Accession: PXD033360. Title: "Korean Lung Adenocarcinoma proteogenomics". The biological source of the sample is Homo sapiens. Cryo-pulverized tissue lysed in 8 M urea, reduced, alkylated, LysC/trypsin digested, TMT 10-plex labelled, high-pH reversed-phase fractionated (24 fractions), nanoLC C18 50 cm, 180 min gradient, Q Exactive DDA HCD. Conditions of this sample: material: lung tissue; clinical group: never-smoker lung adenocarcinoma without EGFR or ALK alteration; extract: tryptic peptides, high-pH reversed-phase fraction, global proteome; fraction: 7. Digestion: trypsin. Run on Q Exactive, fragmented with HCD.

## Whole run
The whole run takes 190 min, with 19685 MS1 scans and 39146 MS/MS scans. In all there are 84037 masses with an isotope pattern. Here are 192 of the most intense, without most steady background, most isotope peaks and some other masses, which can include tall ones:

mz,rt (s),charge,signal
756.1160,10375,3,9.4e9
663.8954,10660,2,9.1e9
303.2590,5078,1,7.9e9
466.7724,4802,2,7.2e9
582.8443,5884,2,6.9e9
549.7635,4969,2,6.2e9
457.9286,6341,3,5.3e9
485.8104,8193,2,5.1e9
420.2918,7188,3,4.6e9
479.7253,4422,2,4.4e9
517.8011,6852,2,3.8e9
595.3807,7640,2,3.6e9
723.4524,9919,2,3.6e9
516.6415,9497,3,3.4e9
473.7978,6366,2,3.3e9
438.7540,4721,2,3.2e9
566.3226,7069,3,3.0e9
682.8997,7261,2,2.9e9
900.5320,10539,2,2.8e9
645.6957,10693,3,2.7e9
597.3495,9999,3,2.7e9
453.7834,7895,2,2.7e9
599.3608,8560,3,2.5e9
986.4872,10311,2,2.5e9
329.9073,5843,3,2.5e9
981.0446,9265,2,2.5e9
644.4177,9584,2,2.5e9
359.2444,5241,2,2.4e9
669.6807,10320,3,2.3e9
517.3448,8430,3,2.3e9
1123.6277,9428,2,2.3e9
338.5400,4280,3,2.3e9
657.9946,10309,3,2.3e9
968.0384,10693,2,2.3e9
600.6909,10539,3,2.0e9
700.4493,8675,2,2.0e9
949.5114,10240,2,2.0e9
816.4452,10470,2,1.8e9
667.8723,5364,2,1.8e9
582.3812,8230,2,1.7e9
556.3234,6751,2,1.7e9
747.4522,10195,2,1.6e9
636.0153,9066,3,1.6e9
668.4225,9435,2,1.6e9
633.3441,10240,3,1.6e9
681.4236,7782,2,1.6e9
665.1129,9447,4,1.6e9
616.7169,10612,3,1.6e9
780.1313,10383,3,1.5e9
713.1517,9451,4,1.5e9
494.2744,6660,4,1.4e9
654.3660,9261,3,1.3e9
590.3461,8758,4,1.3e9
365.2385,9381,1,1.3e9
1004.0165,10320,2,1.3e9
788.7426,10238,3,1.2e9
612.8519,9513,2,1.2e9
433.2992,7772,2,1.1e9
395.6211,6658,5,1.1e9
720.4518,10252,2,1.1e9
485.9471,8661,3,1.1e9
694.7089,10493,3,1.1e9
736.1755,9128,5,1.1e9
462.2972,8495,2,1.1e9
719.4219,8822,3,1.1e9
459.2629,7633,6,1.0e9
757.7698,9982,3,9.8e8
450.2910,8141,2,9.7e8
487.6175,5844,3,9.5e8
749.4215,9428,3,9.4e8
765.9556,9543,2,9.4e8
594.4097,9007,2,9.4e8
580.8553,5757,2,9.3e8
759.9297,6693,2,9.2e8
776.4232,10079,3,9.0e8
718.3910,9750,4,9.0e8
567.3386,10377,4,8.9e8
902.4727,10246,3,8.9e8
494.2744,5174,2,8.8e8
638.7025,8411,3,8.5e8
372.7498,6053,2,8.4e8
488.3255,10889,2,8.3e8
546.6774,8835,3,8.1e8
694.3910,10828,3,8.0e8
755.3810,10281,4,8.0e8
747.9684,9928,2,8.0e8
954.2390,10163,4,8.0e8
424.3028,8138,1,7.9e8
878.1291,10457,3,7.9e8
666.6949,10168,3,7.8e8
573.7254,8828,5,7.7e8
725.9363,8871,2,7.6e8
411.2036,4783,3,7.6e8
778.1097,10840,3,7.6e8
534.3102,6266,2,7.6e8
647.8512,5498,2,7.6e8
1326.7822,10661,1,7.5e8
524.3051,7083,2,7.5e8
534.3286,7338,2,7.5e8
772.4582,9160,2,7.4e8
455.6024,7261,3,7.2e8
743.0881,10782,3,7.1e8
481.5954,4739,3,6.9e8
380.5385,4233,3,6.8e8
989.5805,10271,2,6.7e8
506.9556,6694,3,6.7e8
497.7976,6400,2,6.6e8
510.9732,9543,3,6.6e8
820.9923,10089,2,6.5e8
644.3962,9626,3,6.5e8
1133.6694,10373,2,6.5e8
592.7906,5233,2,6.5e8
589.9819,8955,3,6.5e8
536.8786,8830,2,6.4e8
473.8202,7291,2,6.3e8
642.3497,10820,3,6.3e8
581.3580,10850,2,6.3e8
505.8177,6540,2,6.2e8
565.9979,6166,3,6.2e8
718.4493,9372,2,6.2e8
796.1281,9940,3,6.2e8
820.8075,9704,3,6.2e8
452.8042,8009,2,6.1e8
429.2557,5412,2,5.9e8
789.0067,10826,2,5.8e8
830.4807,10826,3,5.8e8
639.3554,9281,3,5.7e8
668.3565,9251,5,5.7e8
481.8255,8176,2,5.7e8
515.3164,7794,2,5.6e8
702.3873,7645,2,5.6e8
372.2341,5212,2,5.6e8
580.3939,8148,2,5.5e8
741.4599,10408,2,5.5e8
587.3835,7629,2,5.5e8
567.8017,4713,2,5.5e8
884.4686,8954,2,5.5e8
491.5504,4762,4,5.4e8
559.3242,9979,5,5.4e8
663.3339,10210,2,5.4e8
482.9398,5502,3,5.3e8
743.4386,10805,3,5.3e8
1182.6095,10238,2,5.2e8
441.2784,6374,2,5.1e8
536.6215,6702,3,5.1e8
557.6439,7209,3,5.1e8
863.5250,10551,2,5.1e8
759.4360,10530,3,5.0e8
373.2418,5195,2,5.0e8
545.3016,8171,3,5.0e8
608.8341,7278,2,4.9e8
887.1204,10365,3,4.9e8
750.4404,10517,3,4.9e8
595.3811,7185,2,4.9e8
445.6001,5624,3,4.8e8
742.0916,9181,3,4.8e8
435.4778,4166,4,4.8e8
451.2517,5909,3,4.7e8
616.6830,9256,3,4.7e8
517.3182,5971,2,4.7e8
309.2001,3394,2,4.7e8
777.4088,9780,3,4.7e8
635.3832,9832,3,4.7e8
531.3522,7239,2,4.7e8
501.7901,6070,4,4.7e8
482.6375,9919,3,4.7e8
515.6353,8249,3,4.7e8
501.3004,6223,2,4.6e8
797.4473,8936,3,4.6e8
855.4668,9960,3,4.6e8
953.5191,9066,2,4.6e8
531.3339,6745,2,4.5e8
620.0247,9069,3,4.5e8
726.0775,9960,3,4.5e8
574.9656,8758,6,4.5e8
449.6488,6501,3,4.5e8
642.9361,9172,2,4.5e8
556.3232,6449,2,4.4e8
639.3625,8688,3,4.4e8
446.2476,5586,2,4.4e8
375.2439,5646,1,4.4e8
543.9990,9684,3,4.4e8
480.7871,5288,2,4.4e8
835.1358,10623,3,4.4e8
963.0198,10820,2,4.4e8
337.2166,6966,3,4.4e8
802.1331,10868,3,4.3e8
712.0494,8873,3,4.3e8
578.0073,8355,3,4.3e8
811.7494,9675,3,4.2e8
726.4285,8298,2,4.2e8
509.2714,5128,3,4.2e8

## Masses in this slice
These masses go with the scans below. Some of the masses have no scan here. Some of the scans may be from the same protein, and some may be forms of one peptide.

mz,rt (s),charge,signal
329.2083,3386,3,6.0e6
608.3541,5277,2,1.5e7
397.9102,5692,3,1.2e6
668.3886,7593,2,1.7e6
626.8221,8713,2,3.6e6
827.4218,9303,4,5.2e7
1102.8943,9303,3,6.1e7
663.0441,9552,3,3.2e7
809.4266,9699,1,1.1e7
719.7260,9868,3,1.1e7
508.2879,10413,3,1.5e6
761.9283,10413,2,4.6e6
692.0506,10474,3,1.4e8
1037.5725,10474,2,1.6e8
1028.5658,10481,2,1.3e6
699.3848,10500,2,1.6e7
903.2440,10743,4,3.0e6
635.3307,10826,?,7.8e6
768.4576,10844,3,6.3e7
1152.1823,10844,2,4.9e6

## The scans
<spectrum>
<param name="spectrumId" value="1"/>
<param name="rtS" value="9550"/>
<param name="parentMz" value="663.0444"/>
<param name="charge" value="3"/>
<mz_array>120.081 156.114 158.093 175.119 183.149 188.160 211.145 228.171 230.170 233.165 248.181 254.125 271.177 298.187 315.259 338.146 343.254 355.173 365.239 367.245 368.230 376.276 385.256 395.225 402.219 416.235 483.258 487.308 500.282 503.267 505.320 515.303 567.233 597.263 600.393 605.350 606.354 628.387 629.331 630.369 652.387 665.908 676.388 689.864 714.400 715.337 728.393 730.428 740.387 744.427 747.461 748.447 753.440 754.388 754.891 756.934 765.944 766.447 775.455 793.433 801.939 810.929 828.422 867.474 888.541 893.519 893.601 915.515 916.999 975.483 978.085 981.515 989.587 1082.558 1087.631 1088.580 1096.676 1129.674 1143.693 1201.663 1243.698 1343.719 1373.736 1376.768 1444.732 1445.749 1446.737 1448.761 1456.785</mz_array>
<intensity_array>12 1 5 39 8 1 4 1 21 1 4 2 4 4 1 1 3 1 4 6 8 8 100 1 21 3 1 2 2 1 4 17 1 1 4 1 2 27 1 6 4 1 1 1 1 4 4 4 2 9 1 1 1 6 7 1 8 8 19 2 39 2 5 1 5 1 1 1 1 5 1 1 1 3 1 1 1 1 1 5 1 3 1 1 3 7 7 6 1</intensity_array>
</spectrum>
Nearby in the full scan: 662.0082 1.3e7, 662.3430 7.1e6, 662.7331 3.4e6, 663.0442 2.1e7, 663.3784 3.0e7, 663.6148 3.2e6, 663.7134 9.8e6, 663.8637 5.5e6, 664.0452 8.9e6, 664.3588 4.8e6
Best candidate: (tmt)-GDLLFLTNRVEDPIR
P(correct): 99%
Source protein: Signal peptidase complex catalytic subunit SEC11A (SEC11A, P67812)
Peak assignments: y1+ at 175.119, y3+ at 385.256, y4+ at 500.282, y5+ at 629.331, y6+ at 728.393, b2+ at 402.219, b3+ at 515.303, b4+ at 628.387, b5+ at 775.455, b6+ at 888.541, b7+ at 989.587, b9++ at 630.369, b11++ at 744.427, b12++ at 801.939, y1-NH3+ at 158.093, y2-NH3+ at 271.177, y3-H2O+ at 367.245, y3-NH3+ at 368.230, y4-NH3+ at 483.258, y7-NH3+ at 867.474, y8-NH3+ at 981.515, y9-NH3+ at 1082.558, b12-NH3++ at 793.433, a3+ at 487.308, a4+ at 600.393, a5+ at 747.461, internal-PI-CO at 183.149, internal-PI at 211.145, imm F at 120.081, whole tag at 230.170

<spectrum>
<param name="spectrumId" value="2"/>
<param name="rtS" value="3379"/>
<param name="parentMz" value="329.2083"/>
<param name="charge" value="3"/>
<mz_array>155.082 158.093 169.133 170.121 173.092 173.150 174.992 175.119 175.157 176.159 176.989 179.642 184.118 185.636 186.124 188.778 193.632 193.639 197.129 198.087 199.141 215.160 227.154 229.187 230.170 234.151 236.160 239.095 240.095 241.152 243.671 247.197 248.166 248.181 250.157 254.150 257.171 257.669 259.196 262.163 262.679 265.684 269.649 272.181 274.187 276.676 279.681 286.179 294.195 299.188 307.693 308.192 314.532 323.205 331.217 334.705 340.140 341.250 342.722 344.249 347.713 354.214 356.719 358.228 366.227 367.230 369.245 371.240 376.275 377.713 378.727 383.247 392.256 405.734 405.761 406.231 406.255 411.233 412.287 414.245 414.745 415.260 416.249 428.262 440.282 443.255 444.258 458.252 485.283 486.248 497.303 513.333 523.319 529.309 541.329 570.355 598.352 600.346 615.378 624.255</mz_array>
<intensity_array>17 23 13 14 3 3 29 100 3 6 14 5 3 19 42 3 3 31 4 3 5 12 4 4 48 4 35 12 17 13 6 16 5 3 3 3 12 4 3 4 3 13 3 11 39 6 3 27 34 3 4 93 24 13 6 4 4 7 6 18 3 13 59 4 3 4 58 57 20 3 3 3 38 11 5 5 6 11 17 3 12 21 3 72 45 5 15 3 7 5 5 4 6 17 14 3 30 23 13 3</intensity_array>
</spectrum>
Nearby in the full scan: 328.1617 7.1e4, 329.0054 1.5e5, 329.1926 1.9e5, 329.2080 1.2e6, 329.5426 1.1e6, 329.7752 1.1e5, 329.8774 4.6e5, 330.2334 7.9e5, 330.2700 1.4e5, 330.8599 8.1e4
Best candidate: (tmt)-RATGPVR
P(correct): 99%
Source protein: Kinesin-like protein KIF13B (KIF13B, Q9NQT8)
Peak assignments: y1+ at 175.119, y2+ at 274.187, y3+ at 371.240, y3++ at 186.124, y4+ at 428.262, y5+ at 529.309, y6+ at 600.346, b1++ at 193.639, b3++ at 279.681, b4+ at 615.378, b4++ at 308.192, b5++ at 356.719, b6++ at 406.255, y1-NH3+ at 158.093, y3-NH3+ at 354.214, y4-NH3+ at 411.233, b2-NH3+ at 440.282, b3-NH3+ at 541.329, b4-NH3+ at 598.352, b4-H2O++ at 299.188, b5-H2O++ at 347.713, p-H2O+++ at 323.205, internal-GP at 155.082, internal-PV-CO at 169.133, internal-AT at 173.092, internal-PV at 197.129, internal-GPV at 254.150, whole tag at 230.170

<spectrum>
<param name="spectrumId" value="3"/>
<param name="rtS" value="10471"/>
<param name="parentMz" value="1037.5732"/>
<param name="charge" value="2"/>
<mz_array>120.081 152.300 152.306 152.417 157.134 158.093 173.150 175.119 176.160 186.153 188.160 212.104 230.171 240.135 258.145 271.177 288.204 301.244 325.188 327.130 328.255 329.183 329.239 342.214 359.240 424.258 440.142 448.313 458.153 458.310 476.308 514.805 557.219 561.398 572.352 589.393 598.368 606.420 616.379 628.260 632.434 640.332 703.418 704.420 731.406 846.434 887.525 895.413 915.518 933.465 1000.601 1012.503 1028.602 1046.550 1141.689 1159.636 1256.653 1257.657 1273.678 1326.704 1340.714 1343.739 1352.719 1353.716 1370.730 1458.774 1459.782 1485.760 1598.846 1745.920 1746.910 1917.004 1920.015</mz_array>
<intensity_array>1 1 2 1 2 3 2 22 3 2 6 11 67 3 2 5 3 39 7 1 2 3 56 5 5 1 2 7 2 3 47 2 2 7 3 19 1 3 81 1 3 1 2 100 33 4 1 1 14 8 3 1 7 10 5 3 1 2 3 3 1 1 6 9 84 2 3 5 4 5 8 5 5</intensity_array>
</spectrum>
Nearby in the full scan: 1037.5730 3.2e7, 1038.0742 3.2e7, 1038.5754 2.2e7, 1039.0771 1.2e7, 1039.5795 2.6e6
Best candidate: (tmt)-VFLDPNILSDDGTVALR
P(correct): 99%
Source protein: Prolyl endopeptidase (PREP, P48147)
Peak assignments: y1+ at 175.119, y2+ at 288.204, y3+ at 359.240, y4+ at 458.310, y6+ at 616.379, y7+ at 731.406, y8+ at 846.434, y9+ at 933.465, y10+ at 1046.550, y11+ at 1159.636, y12+ at 1273.678, y13+ at 1370.730, y14+ at 1485.760, y15+ at 1598.846, y16+ at 1745.920, b1+ at 329.239, b2+ at 476.308, b3+ at 589.393, b4+ at 704.420, b6+ at 915.518, b7+ at 1028.602, b8+ at 1141.689, b10+ at 1343.739, b11+ at 1458.774, y1-NH3+ at 158.093, y2-NH3+ at 271.177, y3-NH3+ at 342.214, y6-H2O+ at 598.368, y12-NH3+ at 1256.653, y13-H2O+ at 1352.719, y13-NH3+ at 1353.716, a1+ at 301.244, a2+ at 448.313, a3+ at 561.398, a6+ at 887.525, a7+ at 1000.601, internal-PN at 212.104, internal-GTV-H2O at 240.135, internal-GTV at 258.145, internal-PNI at 325.188, internal-DPN at 327.130, internal-GTVA at 329.183, internal-PNILSD at 640.332, imm F at 120.081, whole tag at 230.171, b11+ isotope at 1459.782, y16+ isotope at 1746.910

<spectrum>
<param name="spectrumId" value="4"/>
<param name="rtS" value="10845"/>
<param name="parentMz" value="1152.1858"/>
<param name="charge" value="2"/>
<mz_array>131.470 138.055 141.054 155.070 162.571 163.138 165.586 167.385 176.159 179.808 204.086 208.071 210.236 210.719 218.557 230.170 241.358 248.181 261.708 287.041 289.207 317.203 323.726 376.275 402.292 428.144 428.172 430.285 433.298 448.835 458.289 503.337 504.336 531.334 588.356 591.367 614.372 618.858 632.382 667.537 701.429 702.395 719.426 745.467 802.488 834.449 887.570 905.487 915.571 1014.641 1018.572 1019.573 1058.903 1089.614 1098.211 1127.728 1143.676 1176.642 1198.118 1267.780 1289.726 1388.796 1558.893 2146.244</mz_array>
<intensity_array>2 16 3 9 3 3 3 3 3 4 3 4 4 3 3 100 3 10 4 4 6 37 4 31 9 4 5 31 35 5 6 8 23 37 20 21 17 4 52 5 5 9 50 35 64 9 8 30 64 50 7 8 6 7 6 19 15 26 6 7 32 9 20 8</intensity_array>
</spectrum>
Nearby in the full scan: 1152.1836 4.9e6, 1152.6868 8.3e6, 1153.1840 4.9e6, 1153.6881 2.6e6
Best candidate: (tmt)-SLTTLGLVISALADQSAGK(tmt)
P(correct): 99%
Source protein: Kinesin-like protein KIF13B (KIF13B, Q9NQT8)
Peak assignments: y1+ at 376.275, y2+ at 433.298, y3+ at 504.336, y4+ at 591.367, y5+ at 719.426, y6+ at 834.449, y7+ at 905.487, y8+ at 1018.572, y9+ at 1089.614, y10+ at 1176.642, y11+ at 1289.726, y12+ at 1388.796, y14+ at 1558.893, b1+ at 317.203, b2+ at 430.285, b3+ at 531.334, b4+ at 632.382, b5+ at 745.467, b6+ at 802.488, b7+ at 915.571, b8+ at 1014.641, b9+ at 1127.728, y5-NH3+ at 702.395, b4-H2O+ at 614.372, b11-H2O+ at 1267.780, a1+ at 289.207, a2+ at 402.292, a3+ at 503.337, a7+ at 887.570, p-NH3++ at 1143.676, whole tag at 230.170, y8+ isotope at 1019.573

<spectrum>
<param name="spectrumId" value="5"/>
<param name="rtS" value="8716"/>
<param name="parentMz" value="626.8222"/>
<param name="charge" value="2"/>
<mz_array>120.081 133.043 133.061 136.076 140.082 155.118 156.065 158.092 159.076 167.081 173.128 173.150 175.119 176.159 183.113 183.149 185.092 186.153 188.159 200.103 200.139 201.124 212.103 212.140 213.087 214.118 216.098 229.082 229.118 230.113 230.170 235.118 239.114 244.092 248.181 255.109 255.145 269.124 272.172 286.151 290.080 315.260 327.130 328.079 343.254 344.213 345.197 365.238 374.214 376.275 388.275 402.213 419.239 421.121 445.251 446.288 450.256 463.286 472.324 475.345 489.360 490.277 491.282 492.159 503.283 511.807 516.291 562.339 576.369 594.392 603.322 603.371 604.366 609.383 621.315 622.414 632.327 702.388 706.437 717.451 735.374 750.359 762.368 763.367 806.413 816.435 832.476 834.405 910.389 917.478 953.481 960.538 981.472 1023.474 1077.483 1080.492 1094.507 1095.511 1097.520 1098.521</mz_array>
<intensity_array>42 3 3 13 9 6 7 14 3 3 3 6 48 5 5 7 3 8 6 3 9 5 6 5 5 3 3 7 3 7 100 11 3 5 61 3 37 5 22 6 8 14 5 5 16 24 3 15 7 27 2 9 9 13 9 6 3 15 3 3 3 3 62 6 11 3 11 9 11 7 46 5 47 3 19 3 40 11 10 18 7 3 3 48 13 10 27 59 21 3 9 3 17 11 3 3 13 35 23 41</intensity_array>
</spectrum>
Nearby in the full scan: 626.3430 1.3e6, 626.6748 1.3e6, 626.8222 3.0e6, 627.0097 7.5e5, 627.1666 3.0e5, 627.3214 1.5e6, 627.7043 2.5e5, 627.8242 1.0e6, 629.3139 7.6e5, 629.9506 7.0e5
Best candidate: (tmt)-LC(cam)EMAFPR
P(correct): 99%
Source protein: Interleukin enhancer-binding factor 2 (ILF2, Q12905)
Peak assignments: y1+ at 175.119, y2+ at 272.172, y3+ at 419.239, y4+ at 490.277, y5+ at 621.315, y6+ at 750.359, y7+ at 910.389, b1+ at 343.254, b2+ at 503.283, b3+ at 632.327, b4+ at 763.367, b5+ at 834.405, b6+ at 981.472, y1-NH3+ at 158.092, y2-NH3+ at 255.145, y3-NH3+ at 402.213, a1+ at 315.260, a4+ at 735.374, a5+ at 806.413, a6+ at 953.481, internal-C(cam)EM at 421.121, internal-C(cam)EMA at 492.159, imm F at 120.081, imm C(cam) at 133.043, whole tag at 230.170

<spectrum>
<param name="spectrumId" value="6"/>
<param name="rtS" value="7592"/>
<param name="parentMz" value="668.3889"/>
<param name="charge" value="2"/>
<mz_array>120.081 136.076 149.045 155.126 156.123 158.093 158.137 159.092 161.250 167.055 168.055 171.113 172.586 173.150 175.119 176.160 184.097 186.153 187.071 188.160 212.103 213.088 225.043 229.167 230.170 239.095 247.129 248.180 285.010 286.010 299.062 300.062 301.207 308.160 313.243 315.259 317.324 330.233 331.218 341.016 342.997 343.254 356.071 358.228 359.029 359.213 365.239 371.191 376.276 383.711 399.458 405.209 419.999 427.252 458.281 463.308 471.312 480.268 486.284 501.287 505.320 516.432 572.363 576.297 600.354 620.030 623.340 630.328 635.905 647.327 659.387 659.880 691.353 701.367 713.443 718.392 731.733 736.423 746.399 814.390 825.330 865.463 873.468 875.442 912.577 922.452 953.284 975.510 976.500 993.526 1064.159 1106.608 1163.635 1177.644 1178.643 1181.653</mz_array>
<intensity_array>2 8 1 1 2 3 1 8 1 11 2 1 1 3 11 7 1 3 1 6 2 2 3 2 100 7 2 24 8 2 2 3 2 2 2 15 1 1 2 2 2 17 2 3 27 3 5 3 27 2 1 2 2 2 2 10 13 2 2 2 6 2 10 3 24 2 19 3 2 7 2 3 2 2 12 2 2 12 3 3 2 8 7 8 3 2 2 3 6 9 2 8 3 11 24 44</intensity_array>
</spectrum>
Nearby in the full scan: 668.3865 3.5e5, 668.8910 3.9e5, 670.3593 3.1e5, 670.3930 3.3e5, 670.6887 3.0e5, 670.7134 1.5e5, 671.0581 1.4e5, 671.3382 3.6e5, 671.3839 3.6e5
Best candidate: (tmt)-LQELC(cam)SK(tmt)
P(correct): 99%
Source protein: Methionine synthase reductase (MTRR, Q9UBK8)
Peak assignments: y1+ at 376.276, y2+ at 463.308, y3+ at 623.340, y4+ at 736.423, y5+ at 865.463, y6+ at 993.526, b1+ at 343.254, b2+ at 471.312, b3+ at 600.354, b4+ at 713.443, b5+ at 873.468, y6-H2O+ at 975.510, y6-NH3+ at 976.500, a1+ at 315.259, a3+ at 572.363, p-H2O++ at 659.387, p-NH3++ at 659.880, internal-QEL at 371.191, whole tag at 230.170

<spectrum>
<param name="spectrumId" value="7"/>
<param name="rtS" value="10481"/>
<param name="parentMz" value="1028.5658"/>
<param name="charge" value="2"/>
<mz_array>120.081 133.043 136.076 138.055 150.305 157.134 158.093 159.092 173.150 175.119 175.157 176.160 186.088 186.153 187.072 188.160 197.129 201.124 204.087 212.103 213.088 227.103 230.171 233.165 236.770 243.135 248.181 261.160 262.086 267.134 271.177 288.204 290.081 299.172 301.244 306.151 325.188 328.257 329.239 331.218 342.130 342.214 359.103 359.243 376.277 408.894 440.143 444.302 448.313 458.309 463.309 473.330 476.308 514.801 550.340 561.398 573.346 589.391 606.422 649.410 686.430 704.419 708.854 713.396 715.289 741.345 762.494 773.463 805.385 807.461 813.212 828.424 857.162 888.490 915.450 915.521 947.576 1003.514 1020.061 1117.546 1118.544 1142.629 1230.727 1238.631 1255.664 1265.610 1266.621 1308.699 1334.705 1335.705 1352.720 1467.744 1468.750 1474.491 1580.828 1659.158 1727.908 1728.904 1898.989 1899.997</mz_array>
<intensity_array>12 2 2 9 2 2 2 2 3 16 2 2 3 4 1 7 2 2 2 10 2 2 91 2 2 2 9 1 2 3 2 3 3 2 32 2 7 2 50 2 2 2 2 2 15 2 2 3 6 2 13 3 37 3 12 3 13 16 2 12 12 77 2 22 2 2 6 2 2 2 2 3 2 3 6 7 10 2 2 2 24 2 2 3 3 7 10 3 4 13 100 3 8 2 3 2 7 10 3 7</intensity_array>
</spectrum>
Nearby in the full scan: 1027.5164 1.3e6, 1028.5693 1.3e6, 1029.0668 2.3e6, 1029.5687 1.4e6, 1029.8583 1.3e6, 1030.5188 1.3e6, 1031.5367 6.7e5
Compared with scan 3, this peptide measures about 18.01 Da lighter. The peaks in common include that scan's b2+, b3+, b4+, b6+, y1+, y2+, y3+ and y4+. Moved by the same mass: scan 3's y7+ to 713.396, y8+ to 828.424, y9+ to 915.450, y12+ to 1255.664, y13+ to 1352.720.
Best candidate: (tmt)-VFLDPNILSDD(-h2o)GTVALR
P(correct): 80%
Alternative assignments: something else [20%]
Source protein: Prolyl endopeptidase (PREP, P48147), if the peptide is right
Peak assignments: y1+ at 175.119, y2+ at 288.204, y3+ at 359.243, y4+ at 458.309, y7+ at 713.396, y8+ at 828.424, y9+ at 915.450, y12+ at 1255.664, y13+ at 1352.720, y14+ at 1467.744, y15+ at 1580.828, y16+ at 1727.908, b1+ at 329.239, b2+ at 476.308, b3+ at 589.391, b4+ at 704.419, b6+ at 915.521, y1-NH3+ at 158.093, y2-NH3+ at 271.177, y3-NH3+ at 342.214, y12-NH3+ at 1238.631, y13-H2O+ at 1334.705, y13-NH3+ at 1335.705, a1+ at 301.244, a2+ at 448.313, a3+ at 561.398, p-NH3++ at 1020.061, internal-LS at 201.124, internal-PN at 212.103, internal-DP at 213.088, internal-FL-CO at 233.165, internal-FL at 261.160, internal-PNI at 325.188, imm F at 120.081, whole tag at 230.171, y16+ isotope at 1728.904

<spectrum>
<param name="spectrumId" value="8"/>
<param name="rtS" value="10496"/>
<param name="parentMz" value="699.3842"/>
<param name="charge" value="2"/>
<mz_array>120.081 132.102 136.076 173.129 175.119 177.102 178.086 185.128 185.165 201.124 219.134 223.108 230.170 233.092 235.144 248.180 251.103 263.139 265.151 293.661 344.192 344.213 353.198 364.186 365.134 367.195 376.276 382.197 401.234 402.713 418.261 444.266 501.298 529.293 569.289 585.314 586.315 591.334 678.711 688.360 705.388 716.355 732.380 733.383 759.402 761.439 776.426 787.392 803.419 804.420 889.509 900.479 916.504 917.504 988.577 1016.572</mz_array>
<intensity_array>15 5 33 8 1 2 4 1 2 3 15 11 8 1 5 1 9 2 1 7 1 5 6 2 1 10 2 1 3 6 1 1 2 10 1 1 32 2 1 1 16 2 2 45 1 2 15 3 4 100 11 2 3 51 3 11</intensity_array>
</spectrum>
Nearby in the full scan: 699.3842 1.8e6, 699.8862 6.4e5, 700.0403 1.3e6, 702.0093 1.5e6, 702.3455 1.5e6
Best candidate: (tmt)-NGQGFALVYSI
P(correct): 99%
Source protein: Ras-related protein Rap-1b (RAP1B, P61224) (or a close relative)
Peak assignments: y1+ at 132.102, y2+ at 219.134, y3+ at 382.197, b1+ at 344.213, b2+ at 401.234, b3+ at 529.293, b4+ at 586.315, b5+ at 733.383, b6+ at 804.420, b7+ at 917.504, b8+ at 1016.572, y2-H2O+ at 201.124, y3-H2O+ at 364.186, b4-NH3+ at 569.289, b5-NH3+ at 716.355, b6-NH3+ at 787.392, b7-NH3+ at 900.479, a3+ at 501.298, a5+ at 705.388, a6+ at 776.426, a7+ at 889.509, a8+ at 988.577, internal-AL at 185.128, internal-YS-CO at 223.108, internal-YS-H2O at 233.092, internal-VY-CO at 235.144, internal-YS at 251.103, internal-VY at 263.139, imm F at 120.081, imm Y at 136.076, whole tag at 230.170

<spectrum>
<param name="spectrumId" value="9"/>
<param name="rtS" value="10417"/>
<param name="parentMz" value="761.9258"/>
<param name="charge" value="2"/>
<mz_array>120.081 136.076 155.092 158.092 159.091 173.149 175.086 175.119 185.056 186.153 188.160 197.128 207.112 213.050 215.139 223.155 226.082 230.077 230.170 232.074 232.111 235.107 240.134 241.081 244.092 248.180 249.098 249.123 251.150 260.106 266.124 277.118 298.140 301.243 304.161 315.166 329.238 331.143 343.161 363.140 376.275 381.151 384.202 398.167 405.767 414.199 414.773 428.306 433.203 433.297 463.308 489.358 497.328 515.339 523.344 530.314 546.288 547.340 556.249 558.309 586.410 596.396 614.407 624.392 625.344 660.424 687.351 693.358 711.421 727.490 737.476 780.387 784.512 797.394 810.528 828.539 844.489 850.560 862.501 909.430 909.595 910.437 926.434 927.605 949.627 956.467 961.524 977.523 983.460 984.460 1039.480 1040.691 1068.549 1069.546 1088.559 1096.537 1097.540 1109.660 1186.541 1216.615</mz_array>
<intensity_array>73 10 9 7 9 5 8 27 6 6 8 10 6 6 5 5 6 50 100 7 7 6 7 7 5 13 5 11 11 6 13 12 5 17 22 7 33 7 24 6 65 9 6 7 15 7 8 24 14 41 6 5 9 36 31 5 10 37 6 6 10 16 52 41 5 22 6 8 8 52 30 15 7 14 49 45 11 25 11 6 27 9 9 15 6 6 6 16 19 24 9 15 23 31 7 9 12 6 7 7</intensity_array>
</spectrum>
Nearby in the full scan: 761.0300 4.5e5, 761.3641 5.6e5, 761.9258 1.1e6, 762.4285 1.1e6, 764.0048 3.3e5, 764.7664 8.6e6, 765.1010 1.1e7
Best candidate: DNIAC(cam)VILTFK(tmt)
P(correct): 99%
Source protein: Glucose-6-phosphate 1-dehydrogenase (G6PD, P11413)
Peak assignments: y1+ at 376.275, y2+ at 523.344, y3+ at 624.392, y4+ at 737.476, y5+ at 850.560, y6+ at 949.627, y7+ at 1109.660, b2+ at 230.077, b3+ at 343.161, b4+ at 414.199, b2-NH3+ at 213.050, a3+ at 315.166, internal-AC(cam)V at 331.143, imm F at 120.081, whole tag at 230.170

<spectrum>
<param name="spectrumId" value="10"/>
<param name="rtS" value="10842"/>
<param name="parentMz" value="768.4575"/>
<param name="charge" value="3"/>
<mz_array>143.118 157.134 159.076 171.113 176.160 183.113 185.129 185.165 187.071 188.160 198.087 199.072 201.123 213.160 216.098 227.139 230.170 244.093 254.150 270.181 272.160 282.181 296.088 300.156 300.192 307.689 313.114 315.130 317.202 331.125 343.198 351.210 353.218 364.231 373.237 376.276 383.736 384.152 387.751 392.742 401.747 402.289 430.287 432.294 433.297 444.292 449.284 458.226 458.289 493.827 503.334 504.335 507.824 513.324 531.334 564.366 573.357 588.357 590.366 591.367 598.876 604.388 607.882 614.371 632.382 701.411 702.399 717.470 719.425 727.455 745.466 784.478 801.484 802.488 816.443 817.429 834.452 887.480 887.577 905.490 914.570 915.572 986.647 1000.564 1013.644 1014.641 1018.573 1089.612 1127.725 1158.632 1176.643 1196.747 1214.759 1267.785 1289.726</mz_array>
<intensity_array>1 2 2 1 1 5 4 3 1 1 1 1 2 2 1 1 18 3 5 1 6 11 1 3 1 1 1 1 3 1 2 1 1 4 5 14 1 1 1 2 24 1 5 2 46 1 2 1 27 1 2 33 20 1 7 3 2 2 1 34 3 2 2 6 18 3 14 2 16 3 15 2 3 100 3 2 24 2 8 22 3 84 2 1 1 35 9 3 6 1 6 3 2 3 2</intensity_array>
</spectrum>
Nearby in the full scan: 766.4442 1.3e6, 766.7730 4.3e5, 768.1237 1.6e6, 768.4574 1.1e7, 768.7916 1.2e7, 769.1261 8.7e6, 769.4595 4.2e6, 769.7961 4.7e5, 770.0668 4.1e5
Same neutral mass as scan 4, in a different charge state and at about the same time. The peaks in common include scan 4's y4+, y5+, y6+, y7+, y8+, y9+, y10+ and y11+.
Best candidate: (tmt)-SLTTLGLVISALADQSAGK(tmt)
P(correct): 99%
Source protein: Kinesin-like protein KIF13B (KIF13B, Q9NQT8)
Peak assignments: y1+ at 376.276, y2+ at 433.297, y3+ at 504.335, y4+ at 591.367, y5+ at 719.425, y6+ at 834.452, y7+ at 905.490, y8+ at 1018.573, y9+ at 1089.612, y10+ at 1176.643, y11+ at 1289.726, b1+ at 317.202, b2+ at 430.287, b3+ at 531.334, b4+ at 632.382, b5+ at 745.466, b6+ at 802.488, b7+ at 915.572, b8+ at 1014.641, b9+ at 1127.725, b10+ at 1214.759, y4-H2O+ at 573.357, y5-H2O+ at 701.411, y5-NH3+ at 702.399, y5-H2O++ at 351.210, y6-H2O+ at 816.443, y6-NH3+ at 817.429, y7-H2O+ at 887.480, y8-H2O+ at 1000.564, y10-H2O+ at 1158.632, b3-H2O+ at 513.324, b4-H2O+ at 614.371, b5-H2O+ at 727.455, b6-H2O+ at 784.478, b10-H2O+ at 1196.747, b11-H2O+ at 1267.785, a2+ at 402.289, a3+ at 503.334, a4+ at 604.388, a5+ at 717.470, a7+ at 887.577, a8+ at 986.647, internal-LG-CO at 143.118, internal-AL-CO at 157.134, internal-SA at 159.076, internal-LG at 171.113, internal-IS-H2O at 183.113, internal-AL at 185.129, internal-LV-CO at 185.165, internal-AD at 187.071, internal-QS-H2O at 198.087, internal-IS at 201.123, internal-LV at 213.160, internal-QS at 216.098, internal-DQ at 244.093, internal-TLG-H2O at 254.150, internal-GLV at 270.181, internal-TLG at 272.160, internal-VIS-H2O at 282.181, internal-LAD at 300.156, internal-VIS at 300.192, internal-DQS-H2O at 313.114, internal-ADQ at 315.130, internal-DQS at 331.125, internal-SALA at 343.198, whole tag at 230.170

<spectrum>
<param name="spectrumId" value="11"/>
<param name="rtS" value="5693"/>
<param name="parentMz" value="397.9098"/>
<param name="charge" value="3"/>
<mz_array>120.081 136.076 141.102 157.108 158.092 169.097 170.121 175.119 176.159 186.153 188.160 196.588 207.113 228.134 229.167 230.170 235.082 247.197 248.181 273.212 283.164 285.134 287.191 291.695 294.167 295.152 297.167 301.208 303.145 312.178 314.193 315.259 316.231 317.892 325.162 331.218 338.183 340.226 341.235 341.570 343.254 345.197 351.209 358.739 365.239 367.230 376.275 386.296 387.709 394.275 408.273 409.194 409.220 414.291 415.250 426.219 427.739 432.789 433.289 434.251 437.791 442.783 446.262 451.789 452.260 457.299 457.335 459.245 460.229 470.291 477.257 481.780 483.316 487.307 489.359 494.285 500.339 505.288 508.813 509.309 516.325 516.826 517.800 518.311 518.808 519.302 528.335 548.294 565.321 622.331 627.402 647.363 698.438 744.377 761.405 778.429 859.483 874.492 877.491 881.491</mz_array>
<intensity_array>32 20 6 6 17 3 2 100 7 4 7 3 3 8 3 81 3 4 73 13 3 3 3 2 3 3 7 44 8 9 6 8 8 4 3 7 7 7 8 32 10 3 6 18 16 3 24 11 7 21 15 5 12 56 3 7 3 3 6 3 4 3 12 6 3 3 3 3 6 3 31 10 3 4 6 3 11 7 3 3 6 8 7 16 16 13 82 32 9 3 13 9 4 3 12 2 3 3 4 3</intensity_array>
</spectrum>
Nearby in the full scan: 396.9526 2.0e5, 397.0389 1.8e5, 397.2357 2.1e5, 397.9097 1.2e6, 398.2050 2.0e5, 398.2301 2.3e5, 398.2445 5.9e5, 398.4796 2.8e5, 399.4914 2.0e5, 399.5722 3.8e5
Best candidate: (tmt)-ALNVAYRR
P(correct): 99%
Source protein: Interleukin enhancer-binding factor 2 (ILF2, Q12905)
Peak assignments: y1+ at 175.119, y2+ at 331.218, y3+ at 494.285, y4+ at 565.321, y4++ at 283.164, y6+ at 778.429, y7++ at 446.262, b1+ at 301.208, b2+ at 414.291, b3+ at 528.335, b4+ at 627.402, b5+ at 698.438, b7++ at 509.309, y1-H2O+ at 157.108, y1-NH3+ at 158.092, y2-NH3+ at 314.193, y3-NH3+ at 477.257, y4-NH3+ at 548.294, y5-NH3+ at 647.363, y6-NH3+ at 761.405, y7-NH3+ at 874.492, a1+ at 273.212, a2+ at 386.296, a3+ at 500.339, internal-LN at 228.134, imm Y at 136.076, whole tag at 230.170

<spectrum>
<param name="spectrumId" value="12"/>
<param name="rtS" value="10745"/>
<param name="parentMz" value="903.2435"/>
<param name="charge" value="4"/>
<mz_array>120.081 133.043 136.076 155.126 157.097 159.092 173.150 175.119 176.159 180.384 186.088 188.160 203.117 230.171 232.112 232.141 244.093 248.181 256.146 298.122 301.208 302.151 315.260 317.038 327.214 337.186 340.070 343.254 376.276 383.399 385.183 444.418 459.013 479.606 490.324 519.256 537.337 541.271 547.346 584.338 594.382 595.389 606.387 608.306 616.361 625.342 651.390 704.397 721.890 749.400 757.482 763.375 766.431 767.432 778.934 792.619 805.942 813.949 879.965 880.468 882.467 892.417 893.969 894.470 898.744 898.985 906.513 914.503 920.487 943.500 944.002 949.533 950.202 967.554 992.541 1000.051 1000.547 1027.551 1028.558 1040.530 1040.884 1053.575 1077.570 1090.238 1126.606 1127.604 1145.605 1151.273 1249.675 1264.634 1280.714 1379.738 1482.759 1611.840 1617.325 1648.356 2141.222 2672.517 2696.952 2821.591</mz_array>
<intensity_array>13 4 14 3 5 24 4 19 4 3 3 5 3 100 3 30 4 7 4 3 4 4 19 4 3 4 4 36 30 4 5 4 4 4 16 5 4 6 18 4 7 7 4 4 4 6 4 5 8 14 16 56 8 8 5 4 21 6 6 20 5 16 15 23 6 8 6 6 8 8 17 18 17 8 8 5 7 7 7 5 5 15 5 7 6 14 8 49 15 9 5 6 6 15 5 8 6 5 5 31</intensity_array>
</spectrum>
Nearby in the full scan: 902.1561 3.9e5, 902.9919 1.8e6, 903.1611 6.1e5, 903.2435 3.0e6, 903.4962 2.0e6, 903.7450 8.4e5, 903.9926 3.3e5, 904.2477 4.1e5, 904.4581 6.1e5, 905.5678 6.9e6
Best candidate: (tmt)-IFGPIWNRDNIAC(cam)VILTFK(tmt)EPFGTEGR selected as M+1
P(correct): 99%
Source protein: Glucose-6-phosphate 1-dehydrogenase (G6PD, P11413)
Peak assignments: y1+ at 175.119, y2+ at 232.141, y5+ at 519.256, y7+ at 763.375, y8+ at 892.417, y9+ at 1249.675, y9++ at 625.342, y11++ at 749.400, y12++ at 805.942, y16++ at 1027.551, b1+ at 343.254, b2+ at 490.324, b3+ at 547.346, b5+ at 757.482, b10++ at 721.890, b12++ at 813.949, b13++ at 893.969, b14++ at 943.500, b15++ at 1000.051, b19+++ at 906.513, b20+++ at 949.533, b25+++ at 1126.606, a1+ at 315.260, p-NH3++++ at 898.744, internal-FGP at 302.151, internal-TFK(tmt) at 606.387, imm F at 120.081, imm C(cam) at 133.043, imm W at 159.092, whole tag at 230.171, b13++ isotope at 894.470, b14++ isotope at 944.002, b15++ isotope at 1000.547

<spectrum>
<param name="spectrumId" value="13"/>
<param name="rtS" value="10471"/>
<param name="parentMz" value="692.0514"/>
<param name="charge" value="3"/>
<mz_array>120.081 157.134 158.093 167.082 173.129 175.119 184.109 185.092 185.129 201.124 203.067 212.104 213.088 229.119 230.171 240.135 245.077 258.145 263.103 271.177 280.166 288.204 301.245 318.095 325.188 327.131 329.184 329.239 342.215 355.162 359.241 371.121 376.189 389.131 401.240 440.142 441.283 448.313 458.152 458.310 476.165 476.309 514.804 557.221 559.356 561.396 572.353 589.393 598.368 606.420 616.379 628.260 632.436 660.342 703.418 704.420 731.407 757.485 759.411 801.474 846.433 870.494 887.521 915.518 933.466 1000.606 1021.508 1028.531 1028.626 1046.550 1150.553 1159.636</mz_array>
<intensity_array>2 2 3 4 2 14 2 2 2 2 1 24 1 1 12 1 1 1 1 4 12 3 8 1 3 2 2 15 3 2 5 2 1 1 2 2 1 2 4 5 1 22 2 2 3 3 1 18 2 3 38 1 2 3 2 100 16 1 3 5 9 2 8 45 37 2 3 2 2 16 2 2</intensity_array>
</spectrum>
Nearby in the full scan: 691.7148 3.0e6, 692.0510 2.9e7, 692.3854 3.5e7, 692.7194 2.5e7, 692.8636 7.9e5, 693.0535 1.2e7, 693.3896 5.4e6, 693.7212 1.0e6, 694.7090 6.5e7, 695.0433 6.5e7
Same neutral mass as scan 3, at another charge and at about the same time. Recurring here: scan 3's y3+, y4+, y6+, y7+, y8+, y9+, y10+ and y11+.
Best candidate: (tmt)-VFLDPNILSDDGTVALR
P(correct): 99%
Source protein: Prolyl endopeptidase (PREP, P48147)
Peak assignments: y1+ at 175.119, y2+ at 288.204, y3+ at 359.241, y4+ at 458.310, y5+ at 559.356, y6+ at 616.379, y7+ at 731.407, y8+ at 846.433, y9+ at 933.466, y10+ at 1046.550, y11+ at 1159.636, b1+ at 329.239, b2+ at 476.309, b3+ at 589.393, b4+ at 704.420, b5+ at 801.474, b6+ at 915.518, y1-NH3+ at 158.093, y2-NH3+ at 271.177, y3-NH3+ at 342.215, y4-NH3+ at 441.283, y6-H2O+ at 598.368, y10-H2O+ at 1028.531, a1+ at 301.245, a2+ at 448.313, a3+ at 561.396, a6+ at 887.521, internal-AL-CO at 157.134, internal-LS-CO at 173.129, internal-PN-CO at 184.109, internal-DP-CO at 185.092, internal-AL at 185.129, internal-LS at 201.124, internal-SD at 203.067, internal-PN at 212.104, internal-DP at 213.088, internal-LD at 229.119, internal-GTV-H2O at 240.135, internal-GTV at 258.145, internal-SDD at 318.095, internal-PNI at 325.188, internal-DPN at 327.131, internal-GTVA at 329.184, internal-FLD at 376.189, internal-DDGT at 389.131, imm F at 120.081, whole tag at 230.171

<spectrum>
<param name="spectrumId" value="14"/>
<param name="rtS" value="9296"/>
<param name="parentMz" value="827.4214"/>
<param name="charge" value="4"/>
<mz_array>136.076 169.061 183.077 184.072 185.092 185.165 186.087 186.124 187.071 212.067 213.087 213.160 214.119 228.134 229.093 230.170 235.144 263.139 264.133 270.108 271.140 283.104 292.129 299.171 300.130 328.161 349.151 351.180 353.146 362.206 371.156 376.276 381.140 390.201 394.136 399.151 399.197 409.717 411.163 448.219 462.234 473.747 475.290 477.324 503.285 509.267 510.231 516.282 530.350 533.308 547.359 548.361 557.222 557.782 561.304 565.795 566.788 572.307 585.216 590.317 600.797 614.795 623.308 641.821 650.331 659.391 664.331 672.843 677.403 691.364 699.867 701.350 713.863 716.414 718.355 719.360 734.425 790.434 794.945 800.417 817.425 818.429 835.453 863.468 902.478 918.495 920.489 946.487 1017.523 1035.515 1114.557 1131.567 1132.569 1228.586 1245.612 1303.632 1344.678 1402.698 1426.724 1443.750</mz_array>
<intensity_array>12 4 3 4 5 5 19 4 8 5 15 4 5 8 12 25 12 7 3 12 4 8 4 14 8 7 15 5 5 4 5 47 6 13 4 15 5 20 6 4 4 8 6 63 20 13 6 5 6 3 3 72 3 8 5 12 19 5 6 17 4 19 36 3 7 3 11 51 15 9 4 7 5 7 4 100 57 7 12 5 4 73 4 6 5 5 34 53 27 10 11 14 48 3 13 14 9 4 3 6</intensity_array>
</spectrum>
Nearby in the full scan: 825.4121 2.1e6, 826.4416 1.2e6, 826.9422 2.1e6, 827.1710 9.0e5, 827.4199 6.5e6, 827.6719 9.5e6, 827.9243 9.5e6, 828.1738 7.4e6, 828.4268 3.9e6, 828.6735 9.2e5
Best candidate: (tmt)-C(cam)ISEVQANNVVLGQYVGNPDGEGEATK(tmt)
P(correct): 99%
Source protein: Glucose-6-phosphate 1-dehydrogenase (G6PD, P11413)
Peak assignments: y1+ at 376.276, y2+ at 477.324, y3+ at 548.361, y4+ at 677.403, y5+ at 734.425, y6+ at 863.468, y7+ at 920.489, y8+ at 1035.515, y9+ at 1132.569, y9++ at 566.788, y11+ at 1303.632, y12+ at 1402.698, b1+ at 390.201, b2+ at 503.285, b3+ at 590.317, b4+ at 719.360, b5+ at 818.429, b6+ at 946.487, b7+ at 1017.523, b8+ at 1131.567, b9+ at 1245.612, b10+ at 1344.678, b11+ at 1443.750, y3-H2O+ at 530.350, y4-H2O+ at 659.391, y5-H2O+ at 716.414, y7-H2O+ at 902.478, y9-H2O++ at 557.782, b3-H2O+ at 572.307, b4-H2O+ at 701.350, b5-H2O+ at 800.417, b9-NH3+ at 1228.586, b11-NH3+ at 1426.724, a1+ at 362.206, a2+ at 475.290, a4+ at 691.364, a5+ at 790.434, a6+ at 918.495, internal-GE-H2O at 169.061, internal-PD-CO at 185.092, internal-VL-CO at 185.165, internal-AN at 186.087, internal-NV-CO at 186.124, internal-GE at 187.071, internal-PD at 213.087, internal-VL at 213.160, internal-NV at 214.119, internal-VQ at 228.134, internal-NN at 229.093, internal-YV-CO at 235.144, internal-YV at 263.139, internal-QY-CO at 264.133, internal-PDG at 270.108, internal-VGN at 271.140, internal-QY at 292.129, internal-VQA at 299.171, internal-ANN at 300.130, internal-NNV at 328.161, internal-GQY at 349.151, internal-PDGE at 399.151, internal-ANNV at 399.197, internal-GQYV at 448.219, internal-LGQY at 462.234, internal-PDGEGE at 585.216, imm Y at 136.076, whole tag at 230.170

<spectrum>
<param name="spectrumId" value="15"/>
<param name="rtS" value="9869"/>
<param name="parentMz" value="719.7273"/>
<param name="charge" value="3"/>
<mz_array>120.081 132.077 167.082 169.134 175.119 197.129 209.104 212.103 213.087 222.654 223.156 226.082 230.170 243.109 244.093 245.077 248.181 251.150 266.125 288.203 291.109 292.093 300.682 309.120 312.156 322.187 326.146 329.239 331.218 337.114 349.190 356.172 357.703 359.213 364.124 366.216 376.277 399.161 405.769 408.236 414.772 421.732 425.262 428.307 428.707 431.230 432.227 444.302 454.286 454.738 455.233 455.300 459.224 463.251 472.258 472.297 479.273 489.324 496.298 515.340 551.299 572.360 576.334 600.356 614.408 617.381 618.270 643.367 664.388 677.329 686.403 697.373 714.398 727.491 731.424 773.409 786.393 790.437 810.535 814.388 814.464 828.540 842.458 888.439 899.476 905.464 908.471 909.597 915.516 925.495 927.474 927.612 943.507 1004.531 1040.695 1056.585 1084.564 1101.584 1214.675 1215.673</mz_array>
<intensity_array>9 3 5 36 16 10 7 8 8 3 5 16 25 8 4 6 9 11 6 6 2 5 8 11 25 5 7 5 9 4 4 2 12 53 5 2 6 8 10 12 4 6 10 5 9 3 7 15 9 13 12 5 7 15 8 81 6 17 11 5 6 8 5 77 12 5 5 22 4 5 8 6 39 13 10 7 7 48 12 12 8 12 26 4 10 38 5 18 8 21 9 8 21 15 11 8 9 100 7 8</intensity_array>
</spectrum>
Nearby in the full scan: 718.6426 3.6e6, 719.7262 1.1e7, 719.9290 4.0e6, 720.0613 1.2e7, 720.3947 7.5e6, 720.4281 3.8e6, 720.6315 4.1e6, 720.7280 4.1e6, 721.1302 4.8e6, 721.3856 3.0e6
Best candidate: (tmt)-EIQNQTLPVDFFAHLR
P(correct): 99%
Source protein: Methionine synthase reductase (MTRR, Q9UBK8)
Peak assignments: y1+ at 175.119, y2+ at 288.203, y3+ at 425.262, y4+ at 496.298, y5+ at 643.367, y5++ at 322.187, y6+ at 790.437, y7+ at 905.464, y8+ at 1004.531, y9+ at 1101.584, y9++ at 551.299, y10+ at 1214.675, b1+ at 359.213, b2+ at 472.297, b3+ at 600.356, b4+ at 714.398, b5+ at 842.458, b6+ at 943.507, b7+ at 1056.585, y3-NH3+ at 408.236, y4-NH3+ at 479.273, y6-NH3+ at 773.409, y7-NH3+ at 888.439, y9-NH3+ at 1084.564, b2-H2O+ at 454.286, b4-NH3+ at 697.373, b6-H2O+ at 925.495, a1+ at 331.218, a2+ at 444.302, a3+ at 572.360, a4+ at 686.403, a5+ at 814.464, a6+ at 915.516, internal-PV-CO at 169.134, internal-PV at 197.129, internal-AH at 209.104, internal-HL-CO at 223.156, internal-QN at 243.109, internal-HL at 251.150, internal-PVD at 312.156, internal-FAH at 356.172, internal-PVDF at 459.224, internal-PVDFFA at 677.329, imm F at 120.081, whole tag at 230.170, y10+ isotope at 1215.673

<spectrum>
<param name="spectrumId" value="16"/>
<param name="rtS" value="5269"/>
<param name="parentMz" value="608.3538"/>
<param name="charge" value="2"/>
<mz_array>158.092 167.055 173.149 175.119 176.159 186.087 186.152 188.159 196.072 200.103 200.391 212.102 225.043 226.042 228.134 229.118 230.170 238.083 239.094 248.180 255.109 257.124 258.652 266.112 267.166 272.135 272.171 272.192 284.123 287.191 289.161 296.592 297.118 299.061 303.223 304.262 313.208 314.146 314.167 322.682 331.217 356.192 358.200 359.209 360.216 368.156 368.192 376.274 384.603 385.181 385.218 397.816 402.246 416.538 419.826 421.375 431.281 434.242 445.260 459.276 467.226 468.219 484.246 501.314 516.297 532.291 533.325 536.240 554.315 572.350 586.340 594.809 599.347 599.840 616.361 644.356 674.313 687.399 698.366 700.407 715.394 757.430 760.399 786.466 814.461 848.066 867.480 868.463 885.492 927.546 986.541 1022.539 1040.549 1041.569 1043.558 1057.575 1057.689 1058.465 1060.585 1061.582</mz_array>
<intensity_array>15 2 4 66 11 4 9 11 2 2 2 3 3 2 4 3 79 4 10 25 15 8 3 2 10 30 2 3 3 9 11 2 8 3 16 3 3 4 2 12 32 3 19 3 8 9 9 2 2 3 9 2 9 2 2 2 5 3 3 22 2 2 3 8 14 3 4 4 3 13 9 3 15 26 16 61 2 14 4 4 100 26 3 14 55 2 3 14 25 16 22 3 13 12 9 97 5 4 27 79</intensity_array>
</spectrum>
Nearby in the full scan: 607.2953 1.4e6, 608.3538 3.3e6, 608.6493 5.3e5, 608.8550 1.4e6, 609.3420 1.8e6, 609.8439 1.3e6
Best candidate: (tmt)-TAQGGLVANR
P(correct): 95%
Source protein: ER membrane protein complex subunit 4 (EMC4, Q5J8M3)
Peak assignments: y1+ at 175.119, y2+ at 289.161, y5+ at 572.350, y8+ at 814.461, y9+ at 885.492, b1+ at 331.217, b5+ at 644.356, b6+ at 757.430, b8+ at 927.546, y1-NH3+ at 158.092, y2-NH3+ at 272.135, y9-NH3+ at 868.463, a1+ at 303.223, a5+ at 616.361, p-H2O++ at 599.347, p-NH3++ at 599.840, internal-GGL at 228.134, internal-AQG at 257.124, internal-AQGG at 314.146, internal-QGGL at 356.192, whole tag at 230.170

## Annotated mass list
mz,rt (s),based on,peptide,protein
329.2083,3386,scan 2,(tmt)-RATGPVR,KIF13B
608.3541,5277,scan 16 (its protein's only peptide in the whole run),(tmt)-TAQGGLVANR,EMC4 (rests on one peptide)
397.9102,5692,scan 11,(tmt)-ALNVAYRR,ILF2
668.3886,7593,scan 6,(tmt)-LQELC(cam)SK(tmt),MTRR
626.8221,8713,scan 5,(tmt)-LC(cam)EMAFPR,ILF2
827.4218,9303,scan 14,(tmt)-C(cam)ISEVQANNVVLGQYVGNPDGEGEATK(tmt),G6PD
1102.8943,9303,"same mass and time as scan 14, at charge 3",(tmt)-C(cam)ISEVQANNVVLGQYVGNPDGEGEATK(tmt),G6PD
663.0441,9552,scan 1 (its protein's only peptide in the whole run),(tmt)-GDLLFLTNRVEDPIR,SEC11A (rests on one peptide)
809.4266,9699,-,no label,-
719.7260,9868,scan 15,(tmt)-EIQNQTLPVDFFAHLR,MTRR
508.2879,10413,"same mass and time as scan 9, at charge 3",DNIAC(cam)VILTFK(tmt),G6PD
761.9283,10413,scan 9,DNIAC(cam)VILTFK(tmt),G6PD
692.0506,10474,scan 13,(tmt)-VFLDPNILSDDGTVALR,PREP
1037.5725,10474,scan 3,(tmt)-VFLDPNILSDDGTVALR,PREP
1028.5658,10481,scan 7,(tmt)-VFLDPNILSDD(-h2o)GTVALR (uncertain),"PREP, if the peptide is right"
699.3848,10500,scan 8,(tmt)-NGQGFALVYSI,RAP1B (or a close relative)
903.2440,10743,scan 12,(tmt)-IFGPIWNRDNIAC(cam)VILTFK(tmt)EPFGTEGR selected as M+1,G6PD
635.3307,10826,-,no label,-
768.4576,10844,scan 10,(tmt)-SLTTLGLVISALADQSAGK(tmt),KIF13B
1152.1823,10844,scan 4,(tmt)-SLTTLGLVISALADQSAGK(tmt),KIF13B

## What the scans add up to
- Scans 2, 4 and 10: 2 peptides of Kinesin-like protein KIF13B (KIF13B, Q9NQT8). These scans cover residues 279-297 and 1769-1775 of its 1826 residues.
- Scans 5 and 11: 2 peptides of Interleukin enhancer-binding factor 2 (ILF2, Q12905). These scans cover residues 36-43 and 263-270 of its 390 residues.
- Scans 6 and 15: 2 peptides of Methionine synthase reductase (MTRR, Q9UBK8). These scans cover residues 75-90 and 401-407 of its 698 residues.
- Scans 9, 12 and 14: 3 peptides of Glucose-6-phosphate 1-dehydrogenase (G6PD, P11413). These scans cover residues 220-246 and 294-320 of its 515 residues.